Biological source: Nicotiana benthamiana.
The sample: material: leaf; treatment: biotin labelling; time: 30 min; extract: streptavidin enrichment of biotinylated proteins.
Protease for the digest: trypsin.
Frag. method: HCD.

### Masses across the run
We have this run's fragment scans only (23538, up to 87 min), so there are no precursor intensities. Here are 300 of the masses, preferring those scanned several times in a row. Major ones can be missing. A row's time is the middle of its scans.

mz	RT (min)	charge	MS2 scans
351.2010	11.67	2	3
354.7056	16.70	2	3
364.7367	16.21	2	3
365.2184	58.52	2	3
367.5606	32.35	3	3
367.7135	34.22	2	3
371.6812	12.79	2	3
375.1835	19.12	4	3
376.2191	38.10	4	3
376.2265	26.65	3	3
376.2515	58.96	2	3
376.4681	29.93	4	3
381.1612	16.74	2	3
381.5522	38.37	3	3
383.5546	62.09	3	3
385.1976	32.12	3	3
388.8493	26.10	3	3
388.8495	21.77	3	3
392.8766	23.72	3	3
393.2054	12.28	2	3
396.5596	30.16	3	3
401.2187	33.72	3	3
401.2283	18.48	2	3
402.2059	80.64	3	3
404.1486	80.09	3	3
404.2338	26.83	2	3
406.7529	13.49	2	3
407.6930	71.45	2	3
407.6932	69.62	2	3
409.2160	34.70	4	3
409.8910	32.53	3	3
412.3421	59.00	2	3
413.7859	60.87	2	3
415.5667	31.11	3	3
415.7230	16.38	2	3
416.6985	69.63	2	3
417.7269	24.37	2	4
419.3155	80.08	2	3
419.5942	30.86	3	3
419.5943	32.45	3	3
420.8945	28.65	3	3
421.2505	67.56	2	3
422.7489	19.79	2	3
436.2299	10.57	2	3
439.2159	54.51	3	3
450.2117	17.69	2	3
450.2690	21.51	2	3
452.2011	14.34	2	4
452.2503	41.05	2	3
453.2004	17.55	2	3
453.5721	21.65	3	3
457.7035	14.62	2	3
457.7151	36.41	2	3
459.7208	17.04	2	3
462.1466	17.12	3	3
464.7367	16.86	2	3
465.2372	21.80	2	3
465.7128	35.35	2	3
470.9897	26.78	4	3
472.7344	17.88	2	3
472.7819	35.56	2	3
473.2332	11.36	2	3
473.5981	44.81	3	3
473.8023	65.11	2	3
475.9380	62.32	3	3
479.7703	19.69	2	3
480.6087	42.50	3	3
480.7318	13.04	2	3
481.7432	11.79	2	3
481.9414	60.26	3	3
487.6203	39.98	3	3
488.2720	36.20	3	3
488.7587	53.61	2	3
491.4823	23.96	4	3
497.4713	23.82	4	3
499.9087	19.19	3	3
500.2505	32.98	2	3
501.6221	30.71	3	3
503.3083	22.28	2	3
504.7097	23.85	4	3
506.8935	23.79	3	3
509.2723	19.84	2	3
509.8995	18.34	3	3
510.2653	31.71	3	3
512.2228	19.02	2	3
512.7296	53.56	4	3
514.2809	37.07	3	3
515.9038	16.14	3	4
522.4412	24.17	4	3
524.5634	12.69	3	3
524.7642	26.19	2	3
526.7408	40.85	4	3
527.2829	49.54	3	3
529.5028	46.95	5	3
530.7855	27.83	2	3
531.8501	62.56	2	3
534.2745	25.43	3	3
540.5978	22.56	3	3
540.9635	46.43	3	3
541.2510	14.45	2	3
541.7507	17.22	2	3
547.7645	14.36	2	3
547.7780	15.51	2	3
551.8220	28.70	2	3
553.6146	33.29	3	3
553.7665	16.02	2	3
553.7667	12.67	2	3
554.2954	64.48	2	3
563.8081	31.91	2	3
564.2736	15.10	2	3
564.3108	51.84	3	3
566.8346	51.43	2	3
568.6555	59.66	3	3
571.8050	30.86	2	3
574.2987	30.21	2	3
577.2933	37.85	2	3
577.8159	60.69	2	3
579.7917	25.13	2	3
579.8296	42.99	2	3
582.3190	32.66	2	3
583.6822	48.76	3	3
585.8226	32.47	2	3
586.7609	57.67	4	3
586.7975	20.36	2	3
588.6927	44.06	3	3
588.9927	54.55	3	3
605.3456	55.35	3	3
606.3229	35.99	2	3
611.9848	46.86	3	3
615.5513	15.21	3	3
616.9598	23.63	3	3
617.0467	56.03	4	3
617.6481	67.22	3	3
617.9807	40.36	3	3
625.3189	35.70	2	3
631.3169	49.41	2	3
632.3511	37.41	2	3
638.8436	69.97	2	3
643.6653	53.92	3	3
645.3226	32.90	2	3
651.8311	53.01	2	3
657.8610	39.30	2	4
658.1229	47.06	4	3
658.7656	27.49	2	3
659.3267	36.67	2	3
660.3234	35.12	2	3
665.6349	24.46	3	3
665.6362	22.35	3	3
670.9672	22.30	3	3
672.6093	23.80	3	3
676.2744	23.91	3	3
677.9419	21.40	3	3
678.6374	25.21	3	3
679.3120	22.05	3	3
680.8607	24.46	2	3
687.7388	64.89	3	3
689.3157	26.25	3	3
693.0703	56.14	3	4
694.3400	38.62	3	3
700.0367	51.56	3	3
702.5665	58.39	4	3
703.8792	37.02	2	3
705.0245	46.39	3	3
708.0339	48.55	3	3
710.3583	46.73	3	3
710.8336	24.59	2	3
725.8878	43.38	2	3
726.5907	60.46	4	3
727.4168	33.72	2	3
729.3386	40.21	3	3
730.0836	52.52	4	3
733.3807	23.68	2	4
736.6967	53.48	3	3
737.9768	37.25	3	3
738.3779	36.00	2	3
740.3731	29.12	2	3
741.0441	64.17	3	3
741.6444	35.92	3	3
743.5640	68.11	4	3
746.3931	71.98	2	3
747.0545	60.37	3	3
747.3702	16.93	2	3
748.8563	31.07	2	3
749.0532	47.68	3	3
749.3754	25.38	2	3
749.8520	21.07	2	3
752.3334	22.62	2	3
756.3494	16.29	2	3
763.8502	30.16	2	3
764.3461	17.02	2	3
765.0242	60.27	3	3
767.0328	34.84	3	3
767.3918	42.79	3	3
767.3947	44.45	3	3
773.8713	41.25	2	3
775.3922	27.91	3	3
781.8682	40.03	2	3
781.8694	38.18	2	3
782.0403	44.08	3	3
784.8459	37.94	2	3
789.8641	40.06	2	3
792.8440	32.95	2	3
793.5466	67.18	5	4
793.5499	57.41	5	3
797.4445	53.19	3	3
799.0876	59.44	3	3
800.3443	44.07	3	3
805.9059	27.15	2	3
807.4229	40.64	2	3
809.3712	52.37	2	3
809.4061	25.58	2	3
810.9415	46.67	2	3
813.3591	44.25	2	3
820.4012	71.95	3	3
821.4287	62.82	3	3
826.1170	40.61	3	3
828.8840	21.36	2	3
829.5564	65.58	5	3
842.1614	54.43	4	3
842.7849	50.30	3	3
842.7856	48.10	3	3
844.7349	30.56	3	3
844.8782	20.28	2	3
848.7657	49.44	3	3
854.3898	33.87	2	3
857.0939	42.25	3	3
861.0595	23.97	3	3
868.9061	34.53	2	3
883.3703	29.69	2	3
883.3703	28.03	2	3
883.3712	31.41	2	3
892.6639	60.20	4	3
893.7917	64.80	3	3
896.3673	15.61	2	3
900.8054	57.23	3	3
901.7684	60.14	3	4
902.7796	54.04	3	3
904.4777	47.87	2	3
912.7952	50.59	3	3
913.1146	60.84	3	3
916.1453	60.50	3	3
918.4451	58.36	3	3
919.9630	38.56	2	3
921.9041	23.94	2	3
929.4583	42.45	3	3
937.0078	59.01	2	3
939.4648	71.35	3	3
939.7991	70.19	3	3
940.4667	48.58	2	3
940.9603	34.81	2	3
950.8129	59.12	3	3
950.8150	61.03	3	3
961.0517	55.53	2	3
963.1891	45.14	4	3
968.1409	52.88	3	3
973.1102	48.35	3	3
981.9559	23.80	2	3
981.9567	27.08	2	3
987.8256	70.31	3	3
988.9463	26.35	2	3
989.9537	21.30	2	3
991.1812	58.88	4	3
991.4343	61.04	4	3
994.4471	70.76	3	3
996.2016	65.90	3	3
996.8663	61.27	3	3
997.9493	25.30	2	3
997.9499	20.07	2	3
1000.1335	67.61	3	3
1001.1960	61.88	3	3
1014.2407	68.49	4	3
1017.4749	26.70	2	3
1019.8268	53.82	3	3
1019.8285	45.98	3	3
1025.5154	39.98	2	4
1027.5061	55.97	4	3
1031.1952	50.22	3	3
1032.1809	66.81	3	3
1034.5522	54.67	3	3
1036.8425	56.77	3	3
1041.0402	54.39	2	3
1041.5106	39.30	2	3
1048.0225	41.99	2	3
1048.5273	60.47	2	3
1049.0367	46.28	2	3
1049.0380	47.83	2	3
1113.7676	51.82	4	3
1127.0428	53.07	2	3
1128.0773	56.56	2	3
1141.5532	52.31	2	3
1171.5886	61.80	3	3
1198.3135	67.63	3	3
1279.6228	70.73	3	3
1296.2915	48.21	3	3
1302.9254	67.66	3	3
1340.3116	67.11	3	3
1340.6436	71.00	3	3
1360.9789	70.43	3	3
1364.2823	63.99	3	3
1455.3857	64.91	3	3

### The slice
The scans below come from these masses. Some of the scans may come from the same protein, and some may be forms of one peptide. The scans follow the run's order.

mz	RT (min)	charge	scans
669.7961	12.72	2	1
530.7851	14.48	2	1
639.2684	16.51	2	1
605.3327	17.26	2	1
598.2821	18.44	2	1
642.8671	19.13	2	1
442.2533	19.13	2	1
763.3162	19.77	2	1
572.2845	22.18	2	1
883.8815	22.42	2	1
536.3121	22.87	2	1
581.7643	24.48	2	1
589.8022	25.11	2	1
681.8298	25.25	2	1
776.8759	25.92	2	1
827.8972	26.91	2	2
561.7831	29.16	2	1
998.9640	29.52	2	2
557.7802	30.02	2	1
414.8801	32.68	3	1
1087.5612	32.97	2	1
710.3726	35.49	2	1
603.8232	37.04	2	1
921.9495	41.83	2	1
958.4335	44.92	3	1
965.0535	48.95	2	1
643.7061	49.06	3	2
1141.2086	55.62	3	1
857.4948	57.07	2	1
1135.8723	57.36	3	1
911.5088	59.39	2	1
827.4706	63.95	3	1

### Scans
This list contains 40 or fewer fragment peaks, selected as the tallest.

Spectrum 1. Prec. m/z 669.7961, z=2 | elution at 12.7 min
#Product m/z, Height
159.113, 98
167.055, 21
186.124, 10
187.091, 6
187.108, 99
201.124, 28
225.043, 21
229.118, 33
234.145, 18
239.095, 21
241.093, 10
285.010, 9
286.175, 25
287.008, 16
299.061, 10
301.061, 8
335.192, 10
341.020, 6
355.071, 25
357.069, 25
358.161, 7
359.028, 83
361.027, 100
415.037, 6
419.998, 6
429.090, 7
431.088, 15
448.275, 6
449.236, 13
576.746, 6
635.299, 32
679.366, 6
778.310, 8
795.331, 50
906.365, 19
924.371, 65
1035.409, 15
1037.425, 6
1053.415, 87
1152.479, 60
Candidate: SVVEEC(+57.02)GENTSK, 0.75
Ion assignments:
m/z 187.108: b2
m/z 159.113: a2
m/z 1053.415: y9
m/z 924.371: y8
m/z 1152.479: y10
m/z 795.331: y7
m/z 229.118: VE internal
m/z 635.299: y6
m/z 201.124: VE-CO internal
m/z 286.175: b3
m/z 906.365: y8-H2O
m/z 234.145: y2
m/z 1035.409: y9-H2O
m/z 449.236: y4
m/z 335.192: y3
m/z 778.310: y7-NH3
m/z 358.161: VEE internal
m/z 576.746: y10^2+

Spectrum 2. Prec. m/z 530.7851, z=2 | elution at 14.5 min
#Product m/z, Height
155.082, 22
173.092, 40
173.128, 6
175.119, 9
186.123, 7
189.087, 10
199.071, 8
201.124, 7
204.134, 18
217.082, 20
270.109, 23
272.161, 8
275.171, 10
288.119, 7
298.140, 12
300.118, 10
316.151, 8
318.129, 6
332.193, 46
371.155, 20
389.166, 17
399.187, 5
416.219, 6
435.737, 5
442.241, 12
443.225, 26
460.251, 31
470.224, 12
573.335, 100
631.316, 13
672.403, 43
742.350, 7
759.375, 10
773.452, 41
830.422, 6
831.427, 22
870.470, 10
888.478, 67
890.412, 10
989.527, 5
Candidate: ATDTVIQGAGK, 0.99
Ion assignments:
m/z 573.335: y6
m/z 888.478: y9
m/z 332.193: y4
m/z 672.403: y7
m/z 773.452: y8
m/z 173.092: b2
m/z 460.251: y5
m/z 443.225: y5-NH3
m/z 270.109: b3-H2O
m/z 155.082: b2-H2O
m/z 371.155: b4-H2O
m/z 217.082: TD internal
m/z 204.134: y2
m/z 389.166: b4
m/z 470.224: b5-H2O
m/z 298.140: DTV-H2O internal
m/z 189.087: TD-CO internal
m/z 870.470: y9-H2O
m/z 275.171: y3
m/z 300.118: TDT-H2O internal
m/z 316.151: DTV internal
m/z 199.071: TD-H2O internal
m/z 186.123: y2-H2O
m/z 288.119: b3
m/z 201.124: TV internal
m/z 318.129: TDT internal
m/z 173.128: TV-CO internal
m/z 435.737: y9-H2O^2+
m/z 989.527: y10

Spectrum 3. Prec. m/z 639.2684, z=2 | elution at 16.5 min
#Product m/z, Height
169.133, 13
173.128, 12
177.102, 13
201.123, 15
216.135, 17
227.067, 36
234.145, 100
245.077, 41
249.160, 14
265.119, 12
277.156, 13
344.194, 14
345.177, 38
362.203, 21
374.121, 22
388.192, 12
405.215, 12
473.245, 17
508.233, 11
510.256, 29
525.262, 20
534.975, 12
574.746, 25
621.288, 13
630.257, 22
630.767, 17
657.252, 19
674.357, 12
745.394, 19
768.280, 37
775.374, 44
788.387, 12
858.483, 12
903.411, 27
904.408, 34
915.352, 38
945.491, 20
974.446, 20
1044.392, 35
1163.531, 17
Candidate: (+42.01)-SDEEHQFESK, 0.99
Ion assignments:
m/z 234.145: y2
m/z 775.374: y6
m/z 245.077: b2
m/z 915.352: b7
m/z 345.177: y3-H2O
m/z 768.280: b6
m/z 227.067: b2-H2O
m/z 1044.392: b8
m/z 904.408: y7
m/z 510.256: y4
m/z 574.746: y9^2+
m/z 630.257: precursor-H2O^2+
m/z 374.121: b3
m/z 216.135: y2-H2O
m/z 621.288: y5-NH3
m/z 388.192: y6^2+
m/z 508.233: y8-H2O^2+

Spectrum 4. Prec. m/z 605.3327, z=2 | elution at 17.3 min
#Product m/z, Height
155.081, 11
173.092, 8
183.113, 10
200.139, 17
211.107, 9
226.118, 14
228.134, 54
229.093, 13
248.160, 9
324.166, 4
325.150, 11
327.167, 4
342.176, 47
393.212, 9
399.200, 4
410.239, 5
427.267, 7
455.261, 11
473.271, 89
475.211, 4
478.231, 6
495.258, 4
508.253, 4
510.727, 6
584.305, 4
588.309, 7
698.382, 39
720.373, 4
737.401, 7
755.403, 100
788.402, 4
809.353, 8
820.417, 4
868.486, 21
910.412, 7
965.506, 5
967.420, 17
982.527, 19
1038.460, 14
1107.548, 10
Candidate: LNNLGPQPGATK, 0.99
Ion assignments:
m/z 755.403: y8
m/z 473.271: y5
m/z 228.134: b2
m/z 342.176: b3
m/z 698.382: y7
m/z 868.486: y9
m/z 982.527: y10
m/z 200.139: a2
m/z 226.118: PQ internal
m/z 229.093: NN internal
m/z 155.081: GP internal
m/z 325.150: b3-NH3
m/z 455.261: b4
m/z 248.160: y2
m/z 211.107: b2-NH3
m/z 173.092: AT internal
m/z 427.267: a4
m/z 965.506: y10-NH3
m/z 584.305: y6-NH3
m/z 327.167: PGAT internal
m/z 720.373: b7-NH3
m/z 324.166: b3-H2O
m/z 399.200: NNLG internal
m/z 495.258: b5-NH3

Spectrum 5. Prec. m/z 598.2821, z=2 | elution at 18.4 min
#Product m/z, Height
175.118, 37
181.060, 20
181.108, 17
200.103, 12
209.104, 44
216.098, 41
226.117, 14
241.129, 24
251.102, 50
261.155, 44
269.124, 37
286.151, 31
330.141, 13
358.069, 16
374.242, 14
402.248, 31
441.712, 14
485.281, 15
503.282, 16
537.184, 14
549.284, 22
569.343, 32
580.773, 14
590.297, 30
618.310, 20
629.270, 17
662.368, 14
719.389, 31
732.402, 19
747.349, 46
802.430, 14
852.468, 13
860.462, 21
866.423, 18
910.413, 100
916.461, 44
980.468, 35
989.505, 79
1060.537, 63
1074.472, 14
Candidate: SQNM(+15.99)GLM(+15.99)GGLR, 0.99
Ion assignments:
m/z 216.098: b2
m/z 175.118: y1
m/z 980.468: y9
m/z 402.248: y4
m/z 719.389: y7
m/z 549.284: y5
m/z 866.423: y8
m/z 629.270: b6-H2O
m/z 485.281: y5-CH4SO
m/z 802.430: y8-CH4SO
m/z 662.368: y6
m/z 330.141: b3

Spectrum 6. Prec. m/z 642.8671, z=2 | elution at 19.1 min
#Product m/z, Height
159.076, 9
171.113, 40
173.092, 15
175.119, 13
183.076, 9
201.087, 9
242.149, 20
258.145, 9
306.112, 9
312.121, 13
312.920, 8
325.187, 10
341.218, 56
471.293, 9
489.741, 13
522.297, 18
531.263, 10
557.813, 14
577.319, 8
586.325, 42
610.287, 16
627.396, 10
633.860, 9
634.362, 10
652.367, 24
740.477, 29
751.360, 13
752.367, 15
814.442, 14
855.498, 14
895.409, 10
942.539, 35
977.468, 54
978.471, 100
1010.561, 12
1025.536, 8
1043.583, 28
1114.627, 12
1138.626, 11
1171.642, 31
Candidate: IGATSDLRPVQK, 0.99
Ion assignments:
m/z 586.325: y11^2+
m/z 171.113: b2
m/z 942.539: y8
m/z 1171.642: y11
m/z 740.477: y6
m/z 1043.583: y9
m/z 242.149: b3
m/z 522.297: y9^2+
m/z 173.092: AT internal
m/z 855.498: y7
m/z 814.442: b8
m/z 557.813: y10^2+
m/z 1010.561: b10
m/z 1114.627: y10
m/z 1138.626: b11
m/z 627.396: y5
m/z 634.362: precursor-NH3^2+
m/z 325.187: b4-H2O
m/z 258.145: y2-NH3
m/z 471.293: y4
m/z 633.860: precursor-H2O^2+
m/z 577.319: y11-H2O^2+

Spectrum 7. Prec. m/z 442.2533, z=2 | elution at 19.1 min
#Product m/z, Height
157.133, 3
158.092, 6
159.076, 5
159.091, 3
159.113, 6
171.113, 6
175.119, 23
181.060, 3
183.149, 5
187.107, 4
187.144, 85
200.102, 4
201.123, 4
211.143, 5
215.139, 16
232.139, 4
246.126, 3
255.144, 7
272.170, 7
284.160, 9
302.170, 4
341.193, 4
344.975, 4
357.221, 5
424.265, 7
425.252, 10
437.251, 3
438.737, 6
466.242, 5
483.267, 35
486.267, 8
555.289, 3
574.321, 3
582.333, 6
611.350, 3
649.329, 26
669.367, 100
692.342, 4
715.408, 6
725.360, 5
Candidate: TISVPNPR, 0.99
Ion assignments:
m/z 669.367: y6
m/z 187.144: a2
m/z 483.267: y4
m/z 175.119: y1
m/z 215.139: b2
m/z 284.160: b3-H2O
m/z 255.144: y2-NH3
m/z 272.170: y2
m/z 158.092: y1-NH3
m/z 159.113: SV-CO internal
m/z 582.333: y5
m/z 466.242: y4-NH3
m/z 201.123: IS internal
m/z 187.107: SV internal
m/z 302.170: b3

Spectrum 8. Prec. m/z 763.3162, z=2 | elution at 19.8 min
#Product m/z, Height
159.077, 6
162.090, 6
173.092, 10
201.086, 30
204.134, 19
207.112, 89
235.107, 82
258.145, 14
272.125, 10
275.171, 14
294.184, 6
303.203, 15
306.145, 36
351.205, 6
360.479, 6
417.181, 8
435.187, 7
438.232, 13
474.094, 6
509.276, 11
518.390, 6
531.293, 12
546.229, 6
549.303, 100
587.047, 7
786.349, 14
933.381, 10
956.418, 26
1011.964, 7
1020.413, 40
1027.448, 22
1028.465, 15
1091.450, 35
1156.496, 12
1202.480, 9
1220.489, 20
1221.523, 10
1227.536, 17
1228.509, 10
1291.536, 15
Candidate: SFAEASM(+15.99)NM(+31.99)AYQK, 0.90
Ion assignments:
m/z 207.112: a2
m/z 235.107: b2
m/z 1020.413: y8
m/z 306.145: b3
m/z 1091.450: y9
m/z 201.086: AE internal
m/z 956.418: y8-CH4SO
m/z 1027.448: y9-CH4SO
m/z 1220.489: y10
m/z 1227.536: y11-CH4SO
m/z 1291.536: y11
m/z 275.171: y2
m/z 258.145: y2-NH3
m/z 786.349: y6
m/z 438.232: y3
m/z 1156.496: y10-CH4SO
m/z 509.276: y4
m/z 272.125: AEA internal
m/z 933.381: y7
m/z 173.092: AE-CO internal
m/z 1202.480: y10-H2O
m/z 417.181: b4-H2O
m/z 435.187: b4
m/z 159.077: AS internal
m/z 546.229: y9^2+

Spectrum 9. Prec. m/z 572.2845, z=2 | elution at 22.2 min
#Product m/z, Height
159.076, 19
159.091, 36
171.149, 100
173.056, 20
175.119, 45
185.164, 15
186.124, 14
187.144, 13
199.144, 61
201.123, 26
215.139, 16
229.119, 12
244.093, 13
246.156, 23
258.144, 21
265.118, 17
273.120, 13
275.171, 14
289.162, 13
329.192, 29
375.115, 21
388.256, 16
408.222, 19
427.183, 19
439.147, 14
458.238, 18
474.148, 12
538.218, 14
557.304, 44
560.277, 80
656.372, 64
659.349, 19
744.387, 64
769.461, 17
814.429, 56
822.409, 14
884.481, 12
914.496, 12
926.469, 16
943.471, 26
Candidate: DGSDIVVEGPR, 0.99
Ion assignments:
m/z 656.372: y6
m/z 175.119: y1
m/z 557.304: y5
m/z 329.192: y3
m/z 375.115: b4
m/z 173.056: b2
m/z 458.238: y4
m/z 769.461: y7
m/z 884.481: y8

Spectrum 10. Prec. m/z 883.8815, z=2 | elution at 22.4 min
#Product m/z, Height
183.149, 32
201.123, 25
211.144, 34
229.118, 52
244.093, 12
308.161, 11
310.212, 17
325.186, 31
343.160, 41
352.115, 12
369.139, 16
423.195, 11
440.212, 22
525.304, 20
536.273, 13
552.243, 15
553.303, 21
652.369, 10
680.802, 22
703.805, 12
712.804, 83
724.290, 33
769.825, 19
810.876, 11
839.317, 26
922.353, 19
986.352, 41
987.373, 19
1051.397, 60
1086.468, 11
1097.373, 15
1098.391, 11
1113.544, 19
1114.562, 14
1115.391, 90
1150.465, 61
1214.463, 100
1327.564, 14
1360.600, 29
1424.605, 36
Candidate: VENPIVEM(+15.99)DGDEM(+15.99)TR, 0.99
Ion assignments:
m/z 1214.463: y10
m/z 1115.391: y9
m/z 712.804: y12^2+
m/z 1150.465: y10-CH4SO
m/z 1051.397: y9-CH4SO
m/z 229.118: b2
m/z 343.160: b3
m/z 986.352: y8
m/z 1424.605: y12
m/z 211.144: PI internal
m/z 724.290: y6
m/z 183.149: PI-CO internal
m/z 325.186: NPI internal
m/z 1360.600: y12-CH4SO
m/z 839.317: y7
m/z 201.123: a2
m/z 680.802: y12-CH4SO^2+
m/z 440.212: b4
m/z 922.353: y8-CH4SO
m/z 769.825: y13^2+
m/z 310.212: PIV internal
m/z 552.243: y4
m/z 536.273: b5-NH3
m/z 703.805: y12-H2O^2+
m/z 244.093: EN internal
m/z 652.369: b6

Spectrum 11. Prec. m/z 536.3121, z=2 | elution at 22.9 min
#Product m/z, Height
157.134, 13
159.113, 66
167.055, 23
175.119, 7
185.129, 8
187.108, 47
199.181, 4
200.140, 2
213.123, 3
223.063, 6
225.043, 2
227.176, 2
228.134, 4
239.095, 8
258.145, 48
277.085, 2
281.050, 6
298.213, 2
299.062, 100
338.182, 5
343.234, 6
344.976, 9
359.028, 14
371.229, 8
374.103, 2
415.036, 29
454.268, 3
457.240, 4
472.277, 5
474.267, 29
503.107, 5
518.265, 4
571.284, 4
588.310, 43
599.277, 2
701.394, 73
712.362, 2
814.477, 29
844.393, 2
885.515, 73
Candidate: SVAIINPTTR, 0.99
Ion assignments:
m/z 885.515: y8
m/z 701.394: y6
m/z 159.113: a2
m/z 258.145: b3
m/z 187.108: b2
m/z 588.310: y5
m/z 474.267: y4
m/z 814.477: y7
m/z 157.134: AI-CO internal
m/z 185.129: AI internal
m/z 371.229: b4
m/z 175.119: y1
m/z 343.234: a4
m/z 457.240: y4-NH3
m/z 571.284: y5-NH3
m/z 228.134: IN internal
m/z 199.181: II-CO internal
m/z 227.176: II internal
m/z 200.140: IN-CO internal
m/z 298.213: AII internal

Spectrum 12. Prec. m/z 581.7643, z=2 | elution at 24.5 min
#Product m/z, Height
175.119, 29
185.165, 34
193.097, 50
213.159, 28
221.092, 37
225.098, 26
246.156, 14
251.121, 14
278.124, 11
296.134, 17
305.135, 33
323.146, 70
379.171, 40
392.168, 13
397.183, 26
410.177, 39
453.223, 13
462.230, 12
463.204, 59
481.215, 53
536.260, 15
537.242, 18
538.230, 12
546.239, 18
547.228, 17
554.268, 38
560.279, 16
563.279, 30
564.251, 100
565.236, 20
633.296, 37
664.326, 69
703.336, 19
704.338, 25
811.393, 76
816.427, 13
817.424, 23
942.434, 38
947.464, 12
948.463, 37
Candidate: GYMFTTSAER, 0.99
Ion assignments:
m/z 811.393: y7
m/z 664.326: y6
m/z 463.204: y8-NH3^2+
m/z 481.215: MFTT internal
m/z 193.097: a2
m/z 942.434: y8
m/z 221.092: b2
m/z 563.279: y5
m/z 175.119: y1
m/z 462.230: y4

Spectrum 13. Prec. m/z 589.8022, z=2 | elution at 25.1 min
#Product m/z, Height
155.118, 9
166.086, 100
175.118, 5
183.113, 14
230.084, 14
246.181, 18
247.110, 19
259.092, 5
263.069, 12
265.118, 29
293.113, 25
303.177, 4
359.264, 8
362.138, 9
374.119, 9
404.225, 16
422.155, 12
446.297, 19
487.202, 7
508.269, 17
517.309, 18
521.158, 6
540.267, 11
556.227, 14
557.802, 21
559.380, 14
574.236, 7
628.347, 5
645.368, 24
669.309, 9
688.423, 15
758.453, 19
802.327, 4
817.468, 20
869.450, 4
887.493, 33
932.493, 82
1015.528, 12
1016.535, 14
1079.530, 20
Candidate: VM(+15.99)DEELSIVK, 0.75
Ion assignments:
m/z 932.493: y8
m/z 557.802: precursor-CH4SO^2+
m/z 817.468: y7
m/z 1079.530: y9
m/z 446.297: y4
m/z 247.110: b2
m/z 246.181: y2
m/z 508.269: y9-CH4SO^2+
m/z 688.423: y6
m/z 1016.535: y9-CH4SO 13C
m/z 559.380: y5
m/z 556.227: b5-CH4SO
m/z 183.113: b2-CH4SO
m/z 1015.528: y9-CH4SO
m/z 540.267: y9^2+
m/z 374.119: DEE internal
m/z 669.309: b6-CH4SO
m/z 362.138: b3
m/z 359.264: y3
m/z 487.202: DEEL internal
m/z 521.158: M(+15.99)DEE internal
m/z 802.327: b7-H2O

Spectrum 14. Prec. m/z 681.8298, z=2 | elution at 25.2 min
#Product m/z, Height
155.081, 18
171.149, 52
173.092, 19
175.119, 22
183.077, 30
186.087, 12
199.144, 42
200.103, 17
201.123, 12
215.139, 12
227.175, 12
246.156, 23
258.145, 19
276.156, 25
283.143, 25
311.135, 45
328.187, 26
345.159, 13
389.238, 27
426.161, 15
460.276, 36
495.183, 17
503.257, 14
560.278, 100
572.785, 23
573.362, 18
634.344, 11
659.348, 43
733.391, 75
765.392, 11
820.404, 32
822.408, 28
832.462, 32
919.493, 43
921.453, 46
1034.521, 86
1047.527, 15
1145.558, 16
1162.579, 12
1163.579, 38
Candidate: EAQDSVC(+57.02)LAIEK, 0.99
Ion assignments:
m/z 1034.521: y9
m/z 733.391: y6
m/z 311.135: b3-H2O
m/z 919.493: y8
m/z 460.276: y4
m/z 832.462: y7
m/z 183.077: b2-H2O
m/z 389.238: y3
m/z 276.156: y2
m/z 572.785: y10-H2O^2+
m/z 258.145: y2-H2O
m/z 173.092: a2
m/z 573.362: y5
m/z 200.103: AQ internal
m/z 1145.558: y10-NH3
m/z 426.161: b4-H2O
m/z 345.159: C(+57.02)LA internal
m/z 1162.579: y10

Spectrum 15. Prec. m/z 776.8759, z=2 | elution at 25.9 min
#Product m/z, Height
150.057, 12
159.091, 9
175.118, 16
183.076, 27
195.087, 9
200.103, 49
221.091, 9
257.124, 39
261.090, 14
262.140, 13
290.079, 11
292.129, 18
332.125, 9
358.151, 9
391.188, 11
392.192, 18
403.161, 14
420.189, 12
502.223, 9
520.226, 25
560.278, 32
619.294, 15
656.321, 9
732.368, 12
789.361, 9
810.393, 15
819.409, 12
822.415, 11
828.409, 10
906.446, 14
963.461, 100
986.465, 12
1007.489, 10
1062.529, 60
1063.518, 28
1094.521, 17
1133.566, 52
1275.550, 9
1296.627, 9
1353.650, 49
Candidate: AQGYAVGSSLVEEDK, 0.99
Ion assignments:
m/z 963.461: y9
m/z 1062.529: y10
m/z 1133.566: y11
m/z 200.103: b2
m/z 1353.650: y13
m/z 257.124: b3
m/z 183.076: b2-NH3
m/z 520.226: y4
m/z 392.192: a4
m/z 292.129: GYA internal
m/z 619.294: y5
m/z 403.161: b4-NH3
m/z 906.446: y8
m/z 262.140: y2
m/z 819.409: y7
m/z 420.189: b4
m/z 221.091: GY internal
m/z 1296.627: y12

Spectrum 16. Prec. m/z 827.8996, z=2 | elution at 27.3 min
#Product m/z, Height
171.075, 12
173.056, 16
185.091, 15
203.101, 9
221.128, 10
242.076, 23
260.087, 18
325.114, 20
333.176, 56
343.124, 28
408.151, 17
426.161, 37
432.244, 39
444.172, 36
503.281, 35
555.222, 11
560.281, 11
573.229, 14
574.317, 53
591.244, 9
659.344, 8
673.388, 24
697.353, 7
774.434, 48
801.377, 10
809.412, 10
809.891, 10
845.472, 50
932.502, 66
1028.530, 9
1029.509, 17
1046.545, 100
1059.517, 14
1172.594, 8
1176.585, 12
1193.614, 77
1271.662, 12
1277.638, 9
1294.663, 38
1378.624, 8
Candidate: DGSTTFNSATVAAVGEK, 0.99
Ion assignments:
m/z 1046.545: y11
m/z 1193.614: y12
m/z 932.502: y10
m/z 333.176: y3
m/z 574.317: y6
m/z 845.472: y9
m/z 774.434: y8
m/z 432.244: y4
m/z 1294.663: y13
m/z 444.172: b5-H2O
m/z 503.281: y5
m/z 343.124: b4-H2O
m/z 673.388: y7
m/z 242.076: b3-H2O
m/z 260.087: b3
m/z 1029.509: y11-NH3
m/z 173.056: b2
m/z 185.091: TT-H2O internal
m/z 1176.585: y12-NH3
m/z 1028.530: y11-H2O
m/z 203.101: TT internal
m/z 591.244: b6-H2O
m/z 1277.638: y13-NH3

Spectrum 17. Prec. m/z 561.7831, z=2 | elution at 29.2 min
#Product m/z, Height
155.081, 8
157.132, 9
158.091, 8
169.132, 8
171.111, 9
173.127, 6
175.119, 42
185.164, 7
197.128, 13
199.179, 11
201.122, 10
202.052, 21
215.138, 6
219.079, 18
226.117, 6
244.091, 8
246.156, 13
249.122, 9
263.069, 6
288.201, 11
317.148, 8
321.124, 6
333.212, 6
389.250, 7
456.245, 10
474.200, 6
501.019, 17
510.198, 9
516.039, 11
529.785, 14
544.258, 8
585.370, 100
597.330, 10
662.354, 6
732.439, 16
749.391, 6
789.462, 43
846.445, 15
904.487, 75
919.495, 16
Candidate: AM(+15.99)DGFPVTIR, 0.99
Ion assignments:
m/z 585.370: y5
m/z 904.487: y8
m/z 789.462: y7
m/z 175.119: y1
m/z 219.079: b2
m/z 732.439: y6
m/z 529.785: precursor-CH4SO^2+
m/z 197.128: PV internal
m/z 288.201: y2
m/z 201.122: VT internal
m/z 155.081: b2-CH4SO
m/z 169.132: PV-CO internal
m/z 158.091: y1-NH3
m/z 389.250: y3
m/z 215.138: TI internal
m/z 474.200: b5-CH4SO
m/z 173.127: VT-CO internal
m/z 263.069: M(+15.99)D internal

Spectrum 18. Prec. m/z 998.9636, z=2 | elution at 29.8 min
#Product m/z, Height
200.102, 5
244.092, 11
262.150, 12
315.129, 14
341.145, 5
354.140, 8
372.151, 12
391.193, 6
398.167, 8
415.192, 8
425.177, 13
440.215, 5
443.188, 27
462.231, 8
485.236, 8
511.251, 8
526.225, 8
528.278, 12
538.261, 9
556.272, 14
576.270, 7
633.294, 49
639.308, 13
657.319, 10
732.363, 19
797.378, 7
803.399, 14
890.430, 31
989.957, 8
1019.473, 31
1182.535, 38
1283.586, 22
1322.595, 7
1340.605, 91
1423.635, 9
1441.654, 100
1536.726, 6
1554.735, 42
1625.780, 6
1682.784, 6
Candidate: unknown

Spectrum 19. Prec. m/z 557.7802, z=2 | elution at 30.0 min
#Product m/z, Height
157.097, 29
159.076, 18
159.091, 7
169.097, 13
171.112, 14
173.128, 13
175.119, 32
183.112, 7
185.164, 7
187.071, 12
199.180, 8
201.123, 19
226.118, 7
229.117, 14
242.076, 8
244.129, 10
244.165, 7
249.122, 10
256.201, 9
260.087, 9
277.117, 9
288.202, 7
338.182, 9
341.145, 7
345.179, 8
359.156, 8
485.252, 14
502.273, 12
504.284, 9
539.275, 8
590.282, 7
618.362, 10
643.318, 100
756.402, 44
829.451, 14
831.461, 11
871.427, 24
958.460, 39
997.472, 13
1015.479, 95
Candidate: VGSDLSAFYR, 0.99
Ion assignments:
m/z 643.318: y5
m/z 1015.479: y9
m/z 756.402: y6
m/z 958.460: y8
m/z 175.119: y1
m/z 157.097: b2
m/z 871.427: y7
m/z 201.123: LS internal
m/z 159.076: SA internal
m/z 229.117: DL internal
m/z 485.252: y3
m/z 997.472: y9-H2O
m/z 173.128: LS-CO internal
m/z 244.129: b3
m/z 260.087: GSD internal
m/z 338.182: y2
m/z 359.156: b4
m/z 242.076: GSD-H2O internal
m/z 341.145: b4-H2O
m/z 226.118: b3-H2O
m/z 183.112: LS-H2O internal

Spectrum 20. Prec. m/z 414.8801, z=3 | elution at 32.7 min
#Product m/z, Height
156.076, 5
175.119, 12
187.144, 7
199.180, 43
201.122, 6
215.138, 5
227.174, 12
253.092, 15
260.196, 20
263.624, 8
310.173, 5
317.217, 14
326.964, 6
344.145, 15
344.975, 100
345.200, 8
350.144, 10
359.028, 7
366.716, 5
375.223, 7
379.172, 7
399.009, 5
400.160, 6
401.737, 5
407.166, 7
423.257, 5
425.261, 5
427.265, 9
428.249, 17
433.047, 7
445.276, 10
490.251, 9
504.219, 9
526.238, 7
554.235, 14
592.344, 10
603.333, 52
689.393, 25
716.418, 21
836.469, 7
Candidate: GPDHFPFQGIK, 0.99
Ion assignments:
m/z 689.393: y6
m/z 260.196: y2
m/z 428.249: y4-NH3
m/z 554.235: b5
m/z 317.217: y3
m/z 445.276: y4
m/z 592.344: y5
m/z 350.144: PDH internal
m/z 427.265: y4-H2O
m/z 345.200: y6^2+
m/z 407.166: b4
m/z 379.172: a4
m/z 526.238: a5
m/z 836.469: y7
m/z 400.160: DHF internal

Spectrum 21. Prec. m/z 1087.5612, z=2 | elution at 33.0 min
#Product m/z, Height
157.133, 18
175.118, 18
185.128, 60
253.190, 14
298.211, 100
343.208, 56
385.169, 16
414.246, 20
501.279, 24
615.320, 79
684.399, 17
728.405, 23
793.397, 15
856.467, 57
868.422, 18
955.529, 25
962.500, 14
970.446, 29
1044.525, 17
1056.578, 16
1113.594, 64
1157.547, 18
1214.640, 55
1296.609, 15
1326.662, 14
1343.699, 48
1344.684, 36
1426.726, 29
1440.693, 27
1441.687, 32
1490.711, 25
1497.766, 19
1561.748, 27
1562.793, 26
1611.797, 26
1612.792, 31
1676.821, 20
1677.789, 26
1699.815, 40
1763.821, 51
Candidate: AILISDAM(+15.99)ETGTVQINSAPAR, 0.99
Ion assignments:
m/z 298.211: b3
m/z 615.320: y6
m/z 1113.594: y11
m/z 185.128: b2
m/z 856.467: y8
m/z 343.208: y3
m/z 1214.640: y12
m/z 1763.821: y17
m/z 1343.699: y13
m/z 1699.815: y17-CH4SO
m/z 1612.792: y16-CH4SO
m/z 1426.726: y14-CH4SO
m/z 1561.748: y15
m/z 1490.711: y14
m/z 955.529: y9
m/z 501.279: y5
m/z 728.405: y7
m/z 414.246: y4
m/z 1497.766: y15-CH4SO
m/z 175.118: y1
m/z 157.133: a2
m/z 684.399: b7
m/z 1056.578: y10
m/z 1326.662: y13-NH3

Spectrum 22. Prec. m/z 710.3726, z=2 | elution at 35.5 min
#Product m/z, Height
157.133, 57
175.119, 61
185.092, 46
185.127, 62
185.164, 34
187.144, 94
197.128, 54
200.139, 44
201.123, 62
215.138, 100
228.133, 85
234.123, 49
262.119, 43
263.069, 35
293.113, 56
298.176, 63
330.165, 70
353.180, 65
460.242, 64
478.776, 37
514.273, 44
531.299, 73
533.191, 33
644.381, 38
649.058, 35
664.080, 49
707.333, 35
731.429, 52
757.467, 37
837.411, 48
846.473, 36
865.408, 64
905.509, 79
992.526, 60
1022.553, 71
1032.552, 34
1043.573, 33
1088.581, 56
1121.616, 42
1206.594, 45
Candidate: ALM(+15.99)DEIAVIATEK, 0.90
Ion assignments:
m/z 185.127: b2
m/z 157.133: a2
m/z 1088.581: y10
m/z 731.429: y7
m/z 478.776: y9-NH3^2+

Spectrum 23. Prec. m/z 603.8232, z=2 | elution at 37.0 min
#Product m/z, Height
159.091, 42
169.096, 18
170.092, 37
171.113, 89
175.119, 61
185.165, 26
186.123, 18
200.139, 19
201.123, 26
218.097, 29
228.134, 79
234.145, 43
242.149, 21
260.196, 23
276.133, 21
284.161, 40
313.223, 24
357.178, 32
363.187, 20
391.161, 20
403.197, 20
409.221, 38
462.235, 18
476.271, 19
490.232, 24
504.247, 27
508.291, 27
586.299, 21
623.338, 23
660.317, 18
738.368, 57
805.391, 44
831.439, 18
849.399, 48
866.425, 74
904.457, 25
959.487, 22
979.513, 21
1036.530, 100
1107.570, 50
Candidate: VAGLQDFLESK, 0.99
Ion assignments:
m/z 1036.530: y9
m/z 171.113: b2
m/z 228.134: b3
m/z 866.425: y7
m/z 738.368: y6
m/z 1107.570: y10
m/z 849.399: y7-NH3
m/z 234.145: y2
m/z 357.178: LQD internal
m/z 504.247: LQDF internal
m/z 623.338: y5
m/z 242.149: LQ internal
m/z 979.513: y8
m/z 391.161: QDF internal
m/z 363.187: y3
m/z 200.139: a3
m/z 476.271: y4

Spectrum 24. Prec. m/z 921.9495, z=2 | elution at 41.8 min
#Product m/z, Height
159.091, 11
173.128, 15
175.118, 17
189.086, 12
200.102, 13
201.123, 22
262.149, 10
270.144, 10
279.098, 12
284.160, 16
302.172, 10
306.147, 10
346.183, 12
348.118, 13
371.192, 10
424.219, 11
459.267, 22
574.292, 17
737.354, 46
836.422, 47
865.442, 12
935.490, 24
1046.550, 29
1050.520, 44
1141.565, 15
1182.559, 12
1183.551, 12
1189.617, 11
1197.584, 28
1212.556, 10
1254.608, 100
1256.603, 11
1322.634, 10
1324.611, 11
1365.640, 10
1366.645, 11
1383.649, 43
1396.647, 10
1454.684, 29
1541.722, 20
Candidate: unknown

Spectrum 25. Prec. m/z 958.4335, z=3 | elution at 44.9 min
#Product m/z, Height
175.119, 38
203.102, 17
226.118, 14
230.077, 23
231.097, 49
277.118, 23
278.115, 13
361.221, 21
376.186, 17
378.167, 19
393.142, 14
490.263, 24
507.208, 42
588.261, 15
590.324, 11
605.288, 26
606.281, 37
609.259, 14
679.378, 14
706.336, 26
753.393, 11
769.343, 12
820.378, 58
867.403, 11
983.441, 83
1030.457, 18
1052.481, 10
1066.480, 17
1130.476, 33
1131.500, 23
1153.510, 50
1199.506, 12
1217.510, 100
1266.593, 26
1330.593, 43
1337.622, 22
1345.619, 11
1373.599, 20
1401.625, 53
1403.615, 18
Candidate: TEFEVYNFTGAGGVALSM(+15.99)YNTDESVR, 0.99
Ion assignments:
m/z 1217.510: y10
m/z 983.441: y8
m/z 820.378: y7
m/z 1401.625: y12
m/z 1153.510: y10-CH4SO
m/z 231.097: b2
m/z 1330.593: y11
m/z 507.208: b4
m/z 175.119: y1
m/z 606.281: b5
m/z 1130.476: y9
m/z 605.288: y5
m/z 706.336: y6
m/z 1266.593: y11-CH4SO
m/z 490.263: y4
m/z 1131.500: b9
m/z 277.118: EF internal
m/z 361.221: y3
m/z 1373.599: b13
m/z 378.167: b3
m/z 1030.457: b8
m/z 203.102: a2
m/z 1066.480: y9-CH4SO
m/z 376.186: FEV internal
m/z 588.261: b5-H2O
m/z 609.259: y10^2+
m/z 278.115: YN internal
m/z 769.343: b6
m/z 1199.506: y10-H2O

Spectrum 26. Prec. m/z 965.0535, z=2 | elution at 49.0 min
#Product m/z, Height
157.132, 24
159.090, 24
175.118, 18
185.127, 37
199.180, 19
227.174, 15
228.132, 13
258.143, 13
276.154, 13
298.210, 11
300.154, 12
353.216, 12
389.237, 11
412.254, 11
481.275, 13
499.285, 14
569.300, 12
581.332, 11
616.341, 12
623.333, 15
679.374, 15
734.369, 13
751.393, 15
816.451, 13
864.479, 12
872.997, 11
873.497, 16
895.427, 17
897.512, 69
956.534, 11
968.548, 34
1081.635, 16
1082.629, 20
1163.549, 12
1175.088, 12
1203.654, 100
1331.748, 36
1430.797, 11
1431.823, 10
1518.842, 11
Candidate: AILNSVKPELLQSFLEK, 0.99
Ion assignments:
m/z 1203.654: y10
m/z 185.127: b2
m/z 1331.748: y11
m/z 157.132: a2
m/z 199.180: IL-CO internal
m/z 873.497: y15^2+ 13C
m/z 227.174: IL internal
m/z 751.393: y6
m/z 623.333: y5
m/z 499.285: b5
m/z 228.132: LN internal
m/z 276.154: y2
m/z 734.369: y6-NH3
m/z 258.143: y2-H2O
m/z 481.275: b5-H2O
m/z 816.451: y14^2+
m/z 864.479: y7
m/z 298.210: b3
m/z 872.997: y15^2+
m/z 956.534: precursor-NH3^2+
m/z 389.237: y3
m/z 412.254: b4

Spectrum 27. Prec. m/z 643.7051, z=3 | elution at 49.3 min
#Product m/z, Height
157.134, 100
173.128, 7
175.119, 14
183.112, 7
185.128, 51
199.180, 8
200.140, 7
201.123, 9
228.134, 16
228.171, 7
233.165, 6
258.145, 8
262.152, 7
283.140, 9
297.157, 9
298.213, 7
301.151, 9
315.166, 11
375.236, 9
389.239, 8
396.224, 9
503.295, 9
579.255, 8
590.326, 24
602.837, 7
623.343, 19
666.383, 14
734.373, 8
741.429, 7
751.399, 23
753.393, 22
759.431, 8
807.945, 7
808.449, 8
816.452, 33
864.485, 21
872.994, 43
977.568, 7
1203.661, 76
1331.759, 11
The same neutral mass as scan 26, at another charge and at about the same time. Recurring here: scan 26's y3, y5, y6, y7, y10, y11, y14^2+ and y15^2+.
Candidate: AILNSVKPELLQSFLEK, 0.99
Ion assignments:
m/z 157.134: a2
m/z 1203.661: y10
m/z 185.128: b2
m/z 872.994: y15^2+
m/z 816.452: y14^2+
m/z 751.399: y6
m/z 864.485: y7
m/z 623.343: y5
m/z 228.134: LN internal
m/z 666.383: y11^2+
m/z 315.166: LNS internal
m/z 1331.759: y11
m/z 297.157: LNS-H2O internal
m/z 301.151: NSV internal
m/z 283.140: NSV-H2O internal
m/z 759.431: y13^2+
m/z 808.449: y14-NH3^2+ 13C
m/z 258.145: y2-H2O
m/z 734.373: y6-NH3
m/z 389.239: y3
m/z 200.140: LN-CO internal
m/z 298.213: b3
m/z 977.568: y8
m/z 228.171: VK internal
m/z 807.945: y14-NH3^2+

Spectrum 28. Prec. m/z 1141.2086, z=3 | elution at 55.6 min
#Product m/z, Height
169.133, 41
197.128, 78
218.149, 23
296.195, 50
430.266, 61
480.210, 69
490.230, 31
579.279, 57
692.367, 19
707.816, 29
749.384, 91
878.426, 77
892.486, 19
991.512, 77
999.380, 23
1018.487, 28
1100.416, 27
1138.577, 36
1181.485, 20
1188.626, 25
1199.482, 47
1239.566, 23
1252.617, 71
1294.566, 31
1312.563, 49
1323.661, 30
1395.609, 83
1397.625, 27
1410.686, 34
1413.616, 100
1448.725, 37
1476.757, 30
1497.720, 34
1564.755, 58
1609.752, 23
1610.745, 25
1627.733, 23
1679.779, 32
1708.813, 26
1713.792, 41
Candidate: LTVGPPEDDC(+57.02)DITPVVSESSANFIEGLVM(+15.99)DAK, 0.99
Ion assignments:
m/z 1413.616: b13
m/z 749.384: y7
m/z 1395.609: b13-H2O
m/z 197.128: b2-H2O
m/z 991.512: y9
m/z 878.426: y8
m/z 1252.617: y11
m/z 480.210: y4
m/z 579.279: y5
m/z 296.195: b3-H2O
m/z 1312.563: b12
m/z 1199.482: b11
m/z 1713.792: y16
m/z 1138.577: y10
m/z 1410.686: y13
m/z 1497.720: y14
m/z 1294.566: b12-H2O
m/z 1323.661: y12
m/z 1708.813: b16
m/z 1188.626: y11-CH4SO
m/z 1610.745: b15 13C
m/z 1609.752: b15
m/z 218.149: y2
m/z 1181.485: b11-H2O
m/z 692.367: y6

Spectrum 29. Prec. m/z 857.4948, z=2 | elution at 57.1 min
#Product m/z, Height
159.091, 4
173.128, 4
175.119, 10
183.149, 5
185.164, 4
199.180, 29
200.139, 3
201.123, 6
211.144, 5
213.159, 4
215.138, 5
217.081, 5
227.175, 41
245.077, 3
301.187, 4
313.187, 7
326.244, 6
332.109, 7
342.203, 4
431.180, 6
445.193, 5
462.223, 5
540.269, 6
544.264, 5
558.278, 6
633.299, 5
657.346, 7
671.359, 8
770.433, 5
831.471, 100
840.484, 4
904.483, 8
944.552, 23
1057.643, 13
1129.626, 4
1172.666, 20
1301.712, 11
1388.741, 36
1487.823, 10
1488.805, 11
Candidate: LLVSEDLLPFGELLR, 0.99
Ion assignments:
m/z 831.471: y7
m/z 227.175: b2
m/z 1388.741: y12
m/z 199.180: a2
m/z 944.552: y8
m/z 1172.666: y10
m/z 1057.643: y9
m/z 1301.712: y11
m/z 175.119: y1
m/z 1487.823: y13
m/z 657.346: b6
m/z 332.109: SED internal
m/z 431.180: VSED internal
m/z 326.244: b3
m/z 770.433: b7
m/z 211.144: LP internal
m/z 445.193: SEDL internal
m/z 217.081: SE internal
m/z 183.149: LP-CO internal
m/z 185.164: LV-CO internal
m/z 213.159: LV internal
m/z 342.203: DLL internal
m/z 245.077: ED internal

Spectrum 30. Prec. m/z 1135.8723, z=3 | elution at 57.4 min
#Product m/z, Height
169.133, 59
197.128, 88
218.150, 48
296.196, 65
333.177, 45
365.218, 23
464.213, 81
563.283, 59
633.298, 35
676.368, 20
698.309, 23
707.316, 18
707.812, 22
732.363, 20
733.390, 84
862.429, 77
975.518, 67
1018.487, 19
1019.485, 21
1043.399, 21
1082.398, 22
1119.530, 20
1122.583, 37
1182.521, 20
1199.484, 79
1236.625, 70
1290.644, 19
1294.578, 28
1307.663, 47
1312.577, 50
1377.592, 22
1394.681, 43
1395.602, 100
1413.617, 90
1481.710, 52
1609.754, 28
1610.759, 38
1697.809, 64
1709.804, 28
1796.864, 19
Compared with scan 28, the neutral mass is about 16.01 Da lighter. Shared peaks include that scan's b11, b12, b13, b15 and y2. Moved by the same mass: scan 28's y4 to 464.213, y5 to 563.283, y6 to 676.368, y7 to 733.390, y8 to 862.429.
Candidate: LTVGPPEDDC(+57.02)DITPVVSESSANFIEGLVMDAK, 0.99
Ion assignments:
m/z 1395.602: b13-H2O
m/z 1413.617: b13
m/z 197.128: b2-H2O
m/z 733.390: y7
m/z 464.213: y4
m/z 1199.484: b11
m/z 862.429: y8
m/z 1236.625: y11
m/z 975.518: y9
m/z 296.196: b3-H2O
m/z 1697.809: y16
m/z 563.283: y5
m/z 1481.710: y14
m/z 1312.577: b12
m/z 218.150: y2
m/z 1307.663: y12
m/z 333.177: y3
m/z 1394.681: y13
m/z 1610.759: y15
m/z 1122.583: y10
m/z 1609.754: b15
m/z 732.363: y14-H2O^2+
m/z 676.368: y6
m/z 1796.864: y17
m/z 1290.644: y12-NH3

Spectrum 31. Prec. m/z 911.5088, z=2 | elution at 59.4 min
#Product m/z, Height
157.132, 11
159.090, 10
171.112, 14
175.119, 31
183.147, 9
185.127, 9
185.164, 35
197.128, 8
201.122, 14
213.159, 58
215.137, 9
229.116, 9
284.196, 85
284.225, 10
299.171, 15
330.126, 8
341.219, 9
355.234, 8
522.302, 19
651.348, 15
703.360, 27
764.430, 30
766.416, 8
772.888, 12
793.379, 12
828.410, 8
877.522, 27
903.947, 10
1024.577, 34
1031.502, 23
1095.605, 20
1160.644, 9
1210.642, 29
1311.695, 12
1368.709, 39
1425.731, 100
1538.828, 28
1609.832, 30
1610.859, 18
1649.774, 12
Candidate: LVALGGTDAFLLESIFR, 0.99
Ion assignments:
m/z 1425.731: y13
m/z 284.196: b3
m/z 213.159: b2
m/z 1368.709: y12
m/z 185.164: a2
m/z 1024.577: y8
m/z 175.119: y1
m/z 1609.832: y15
m/z 764.430: y6
m/z 1210.642: y10
m/z 1538.828: y14
m/z 877.522: y7
m/z 1095.605: y9
m/z 522.302: y4
m/z 651.348: y5
m/z 299.171: ALGG internal
m/z 171.112: VA internal
m/z 201.122: SI internal
m/z 1311.695: y11
m/z 157.132: AL-CO internal
m/z 341.219: VALG internal
m/z 185.127: AL internal

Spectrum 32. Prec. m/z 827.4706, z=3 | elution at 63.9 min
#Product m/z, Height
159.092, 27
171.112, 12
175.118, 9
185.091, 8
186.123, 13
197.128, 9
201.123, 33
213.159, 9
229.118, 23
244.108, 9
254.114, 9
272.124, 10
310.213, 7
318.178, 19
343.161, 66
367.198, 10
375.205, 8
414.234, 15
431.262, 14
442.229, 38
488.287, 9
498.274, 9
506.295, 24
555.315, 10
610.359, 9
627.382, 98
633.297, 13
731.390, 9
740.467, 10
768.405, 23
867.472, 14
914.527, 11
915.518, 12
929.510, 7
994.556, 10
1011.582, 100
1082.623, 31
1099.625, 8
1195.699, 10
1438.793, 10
Candidate: DLNVIGFGLIGWLAPSSIPVINGK, 0.99
Ion assignments:
m/z 1011.582: y10
m/z 627.382: y6
m/z 343.161: b3
m/z 442.229: b4
m/z 201.123: a2
m/z 1082.623: y11
m/z 159.092: imm. W
m/z 506.295: y10^2+
m/z 229.118: b2
m/z 318.178: y3
m/z 414.234: y4-NH3
m/z 431.262: y4
m/z 186.123: y2-H2O
m/z 171.112: IG internal
m/z 914.527: y9
m/z 740.467: y7
m/z 272.124: PSS internal
m/z 1195.699: y12
m/z 1438.793: y14
m/z 994.556: y10-NH3
m/z 555.315: b5
m/z 213.159: VI internal
m/z 197.128: PV internal
m/z 244.108: GW internal
m/z 254.114: PSS-H2O internal
m/z 610.359: y6-NH3
m/z 185.091: PS internal
m/z 375.205: IGFG internal
m/z 1099.625: b11
m/z 929.510: b9
m/z 310.213: IPV internal

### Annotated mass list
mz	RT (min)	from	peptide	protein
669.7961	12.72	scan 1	SVVEEC(+57.02)GENTSK (uncertain)	-
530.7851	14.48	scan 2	ATDTVIQGAGK	Isocitrate dehydrogenase [NADP] (P50218)
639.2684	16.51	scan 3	(+42.01)-SDEEHQFESK	a variant or close relative of EIF-5A1
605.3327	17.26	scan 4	LNNLGPQPGATK	50S ribosomal protein L15, chloroplastic (A0A1U7YWT3)
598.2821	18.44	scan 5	SQNM(+15.99)GLM(+15.99)GGLR	ndhF
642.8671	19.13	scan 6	IGATSDLRPVQK	Pectinesterase (A0A1S3ZP75)
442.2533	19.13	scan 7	TISVPNPR	UDP-sulfoquinovose synthase, chloroplastic (A0A1U7YLA1)
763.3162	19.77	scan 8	SFAEASM(+15.99)NM(+31.99)AYQK	Isocitrate dehydrogenase [NADP] (P50218)
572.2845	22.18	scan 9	DGSDIVVEGPR	PGR5-like protein 1A, chloroplastic (A0A1U7WFU0)
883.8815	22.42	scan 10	VENPIVEM(+15.99)DGDEM(+15.99)TR	Isocitrate dehydrogenase [NADP] (P50218)
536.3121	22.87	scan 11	SVAIINPTTR	NADP-dependent glyceraldehyde-3-phosphate dehydrogenase (A0A1U7Y831)
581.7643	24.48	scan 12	GYMFTTSAER	a variant or close relative of Actin (Q05214)
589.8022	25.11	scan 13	VM(+15.99)DEELSIVK (uncertain)	-
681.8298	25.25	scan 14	EAQDSVC(+57.02)LAIEK	CPX
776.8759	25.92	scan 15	AQGYAVGSSLVEEDK	Phosphoglycerate kinase, cytosolic (Q42962)
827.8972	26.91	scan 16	DGSTTFNSATVAAVGEK	Pectinesterase (A0A1S3ZP75)
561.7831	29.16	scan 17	AM(+15.99)DGFPVTIR	Pyruvate, phosphate dikinase (A0A1U7X0K9)
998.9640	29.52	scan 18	unlabelled	-
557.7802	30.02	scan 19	VGSDLSAFYR	Pectinesterase (A0A1S3ZP75)
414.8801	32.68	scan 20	GPDHFPFQGIK	NADP-dependent glyceraldehyde-3-phosphate dehydrogenase (A0A1U7Y831)
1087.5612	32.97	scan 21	AILISDAM(+15.99)ETGTVQINSAPAR	NADP-dependent glyceraldehyde-3-phosphate dehydrogenase (A0A1U7Y831)
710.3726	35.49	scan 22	ALM(+15.99)DEIAVIATEK	PPC
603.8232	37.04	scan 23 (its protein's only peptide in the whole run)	VAGLQDFLESK	Uncharacterized protein LOC104215370 (A0A1U7VM61) (rests on one peptide)
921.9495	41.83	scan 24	unlabelled	-
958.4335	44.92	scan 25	TEFEVYNFTGAGGVALSM(+15.99)YNTDESVR	Isocitrate dehydrogenase [NADP] (P50218)
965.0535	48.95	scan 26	AILNSVKPELLQSFLEK	atp1
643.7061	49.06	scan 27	AILNSVKPELLQSFLEK	atp1
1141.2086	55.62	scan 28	LTVGPPEDDC(+57.02)DITPVVSESSANFIEGLVM(+15.99)DAK	NADP-dependent glyceraldehyde-3-phosphate dehydrogenase (A0A1U7Y831)
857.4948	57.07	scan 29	LLVSEDLLPFGELLR	PPC
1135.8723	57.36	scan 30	LTVGPPEDDC(+57.02)DITPVVSESSANFIEGLVMDAK	NADP-dependent glyceraldehyde-3-phosphate dehydrogenase (A0A1U7Y831)
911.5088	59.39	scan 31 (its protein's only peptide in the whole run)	LVALGGTDAFLLESIFR	RBCMT (rests on one peptide)
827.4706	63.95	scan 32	DLNVIGFGLIGWLAPSSIPVINGK	Photosystem I subunit O-like isoform X1 (A0A1U7XR26)

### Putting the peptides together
- Scans 2, 8, 10 and 25: 4 peptides of Isocitrate dehydrogenase [NADP] (P50218, Nicotiana tabacum). These scans cover residues 8-22, 143-153 and 167-205 of its 415 residues.
- Scans 6, 16 and 19: 3 peptides of Pectinesterase (LOC107788953, A0A1S3ZP75, Nicotiana tabacum). These scans cover residues 349-365, 389-398 and 476-487 of its 589 residues.
- Scans 11, 20, 21, 28 and 30: 4 peptides of NADP-dependent glyceraldehyde-3-phosphate dehydrogenase (LOC104246220, A0A1U7Y831, Nicotiana sylvestris). These scans cover residues 32-41, 325-356 and 431-462 of its 496 residues.
- Scans 22 and 29: 2 peptides of Phosphoenolpyruvate carboxylase (PPC, P27154, Nicotiana tabacum). These scans cover residues 709-721 and 841-855 of its 964 residues.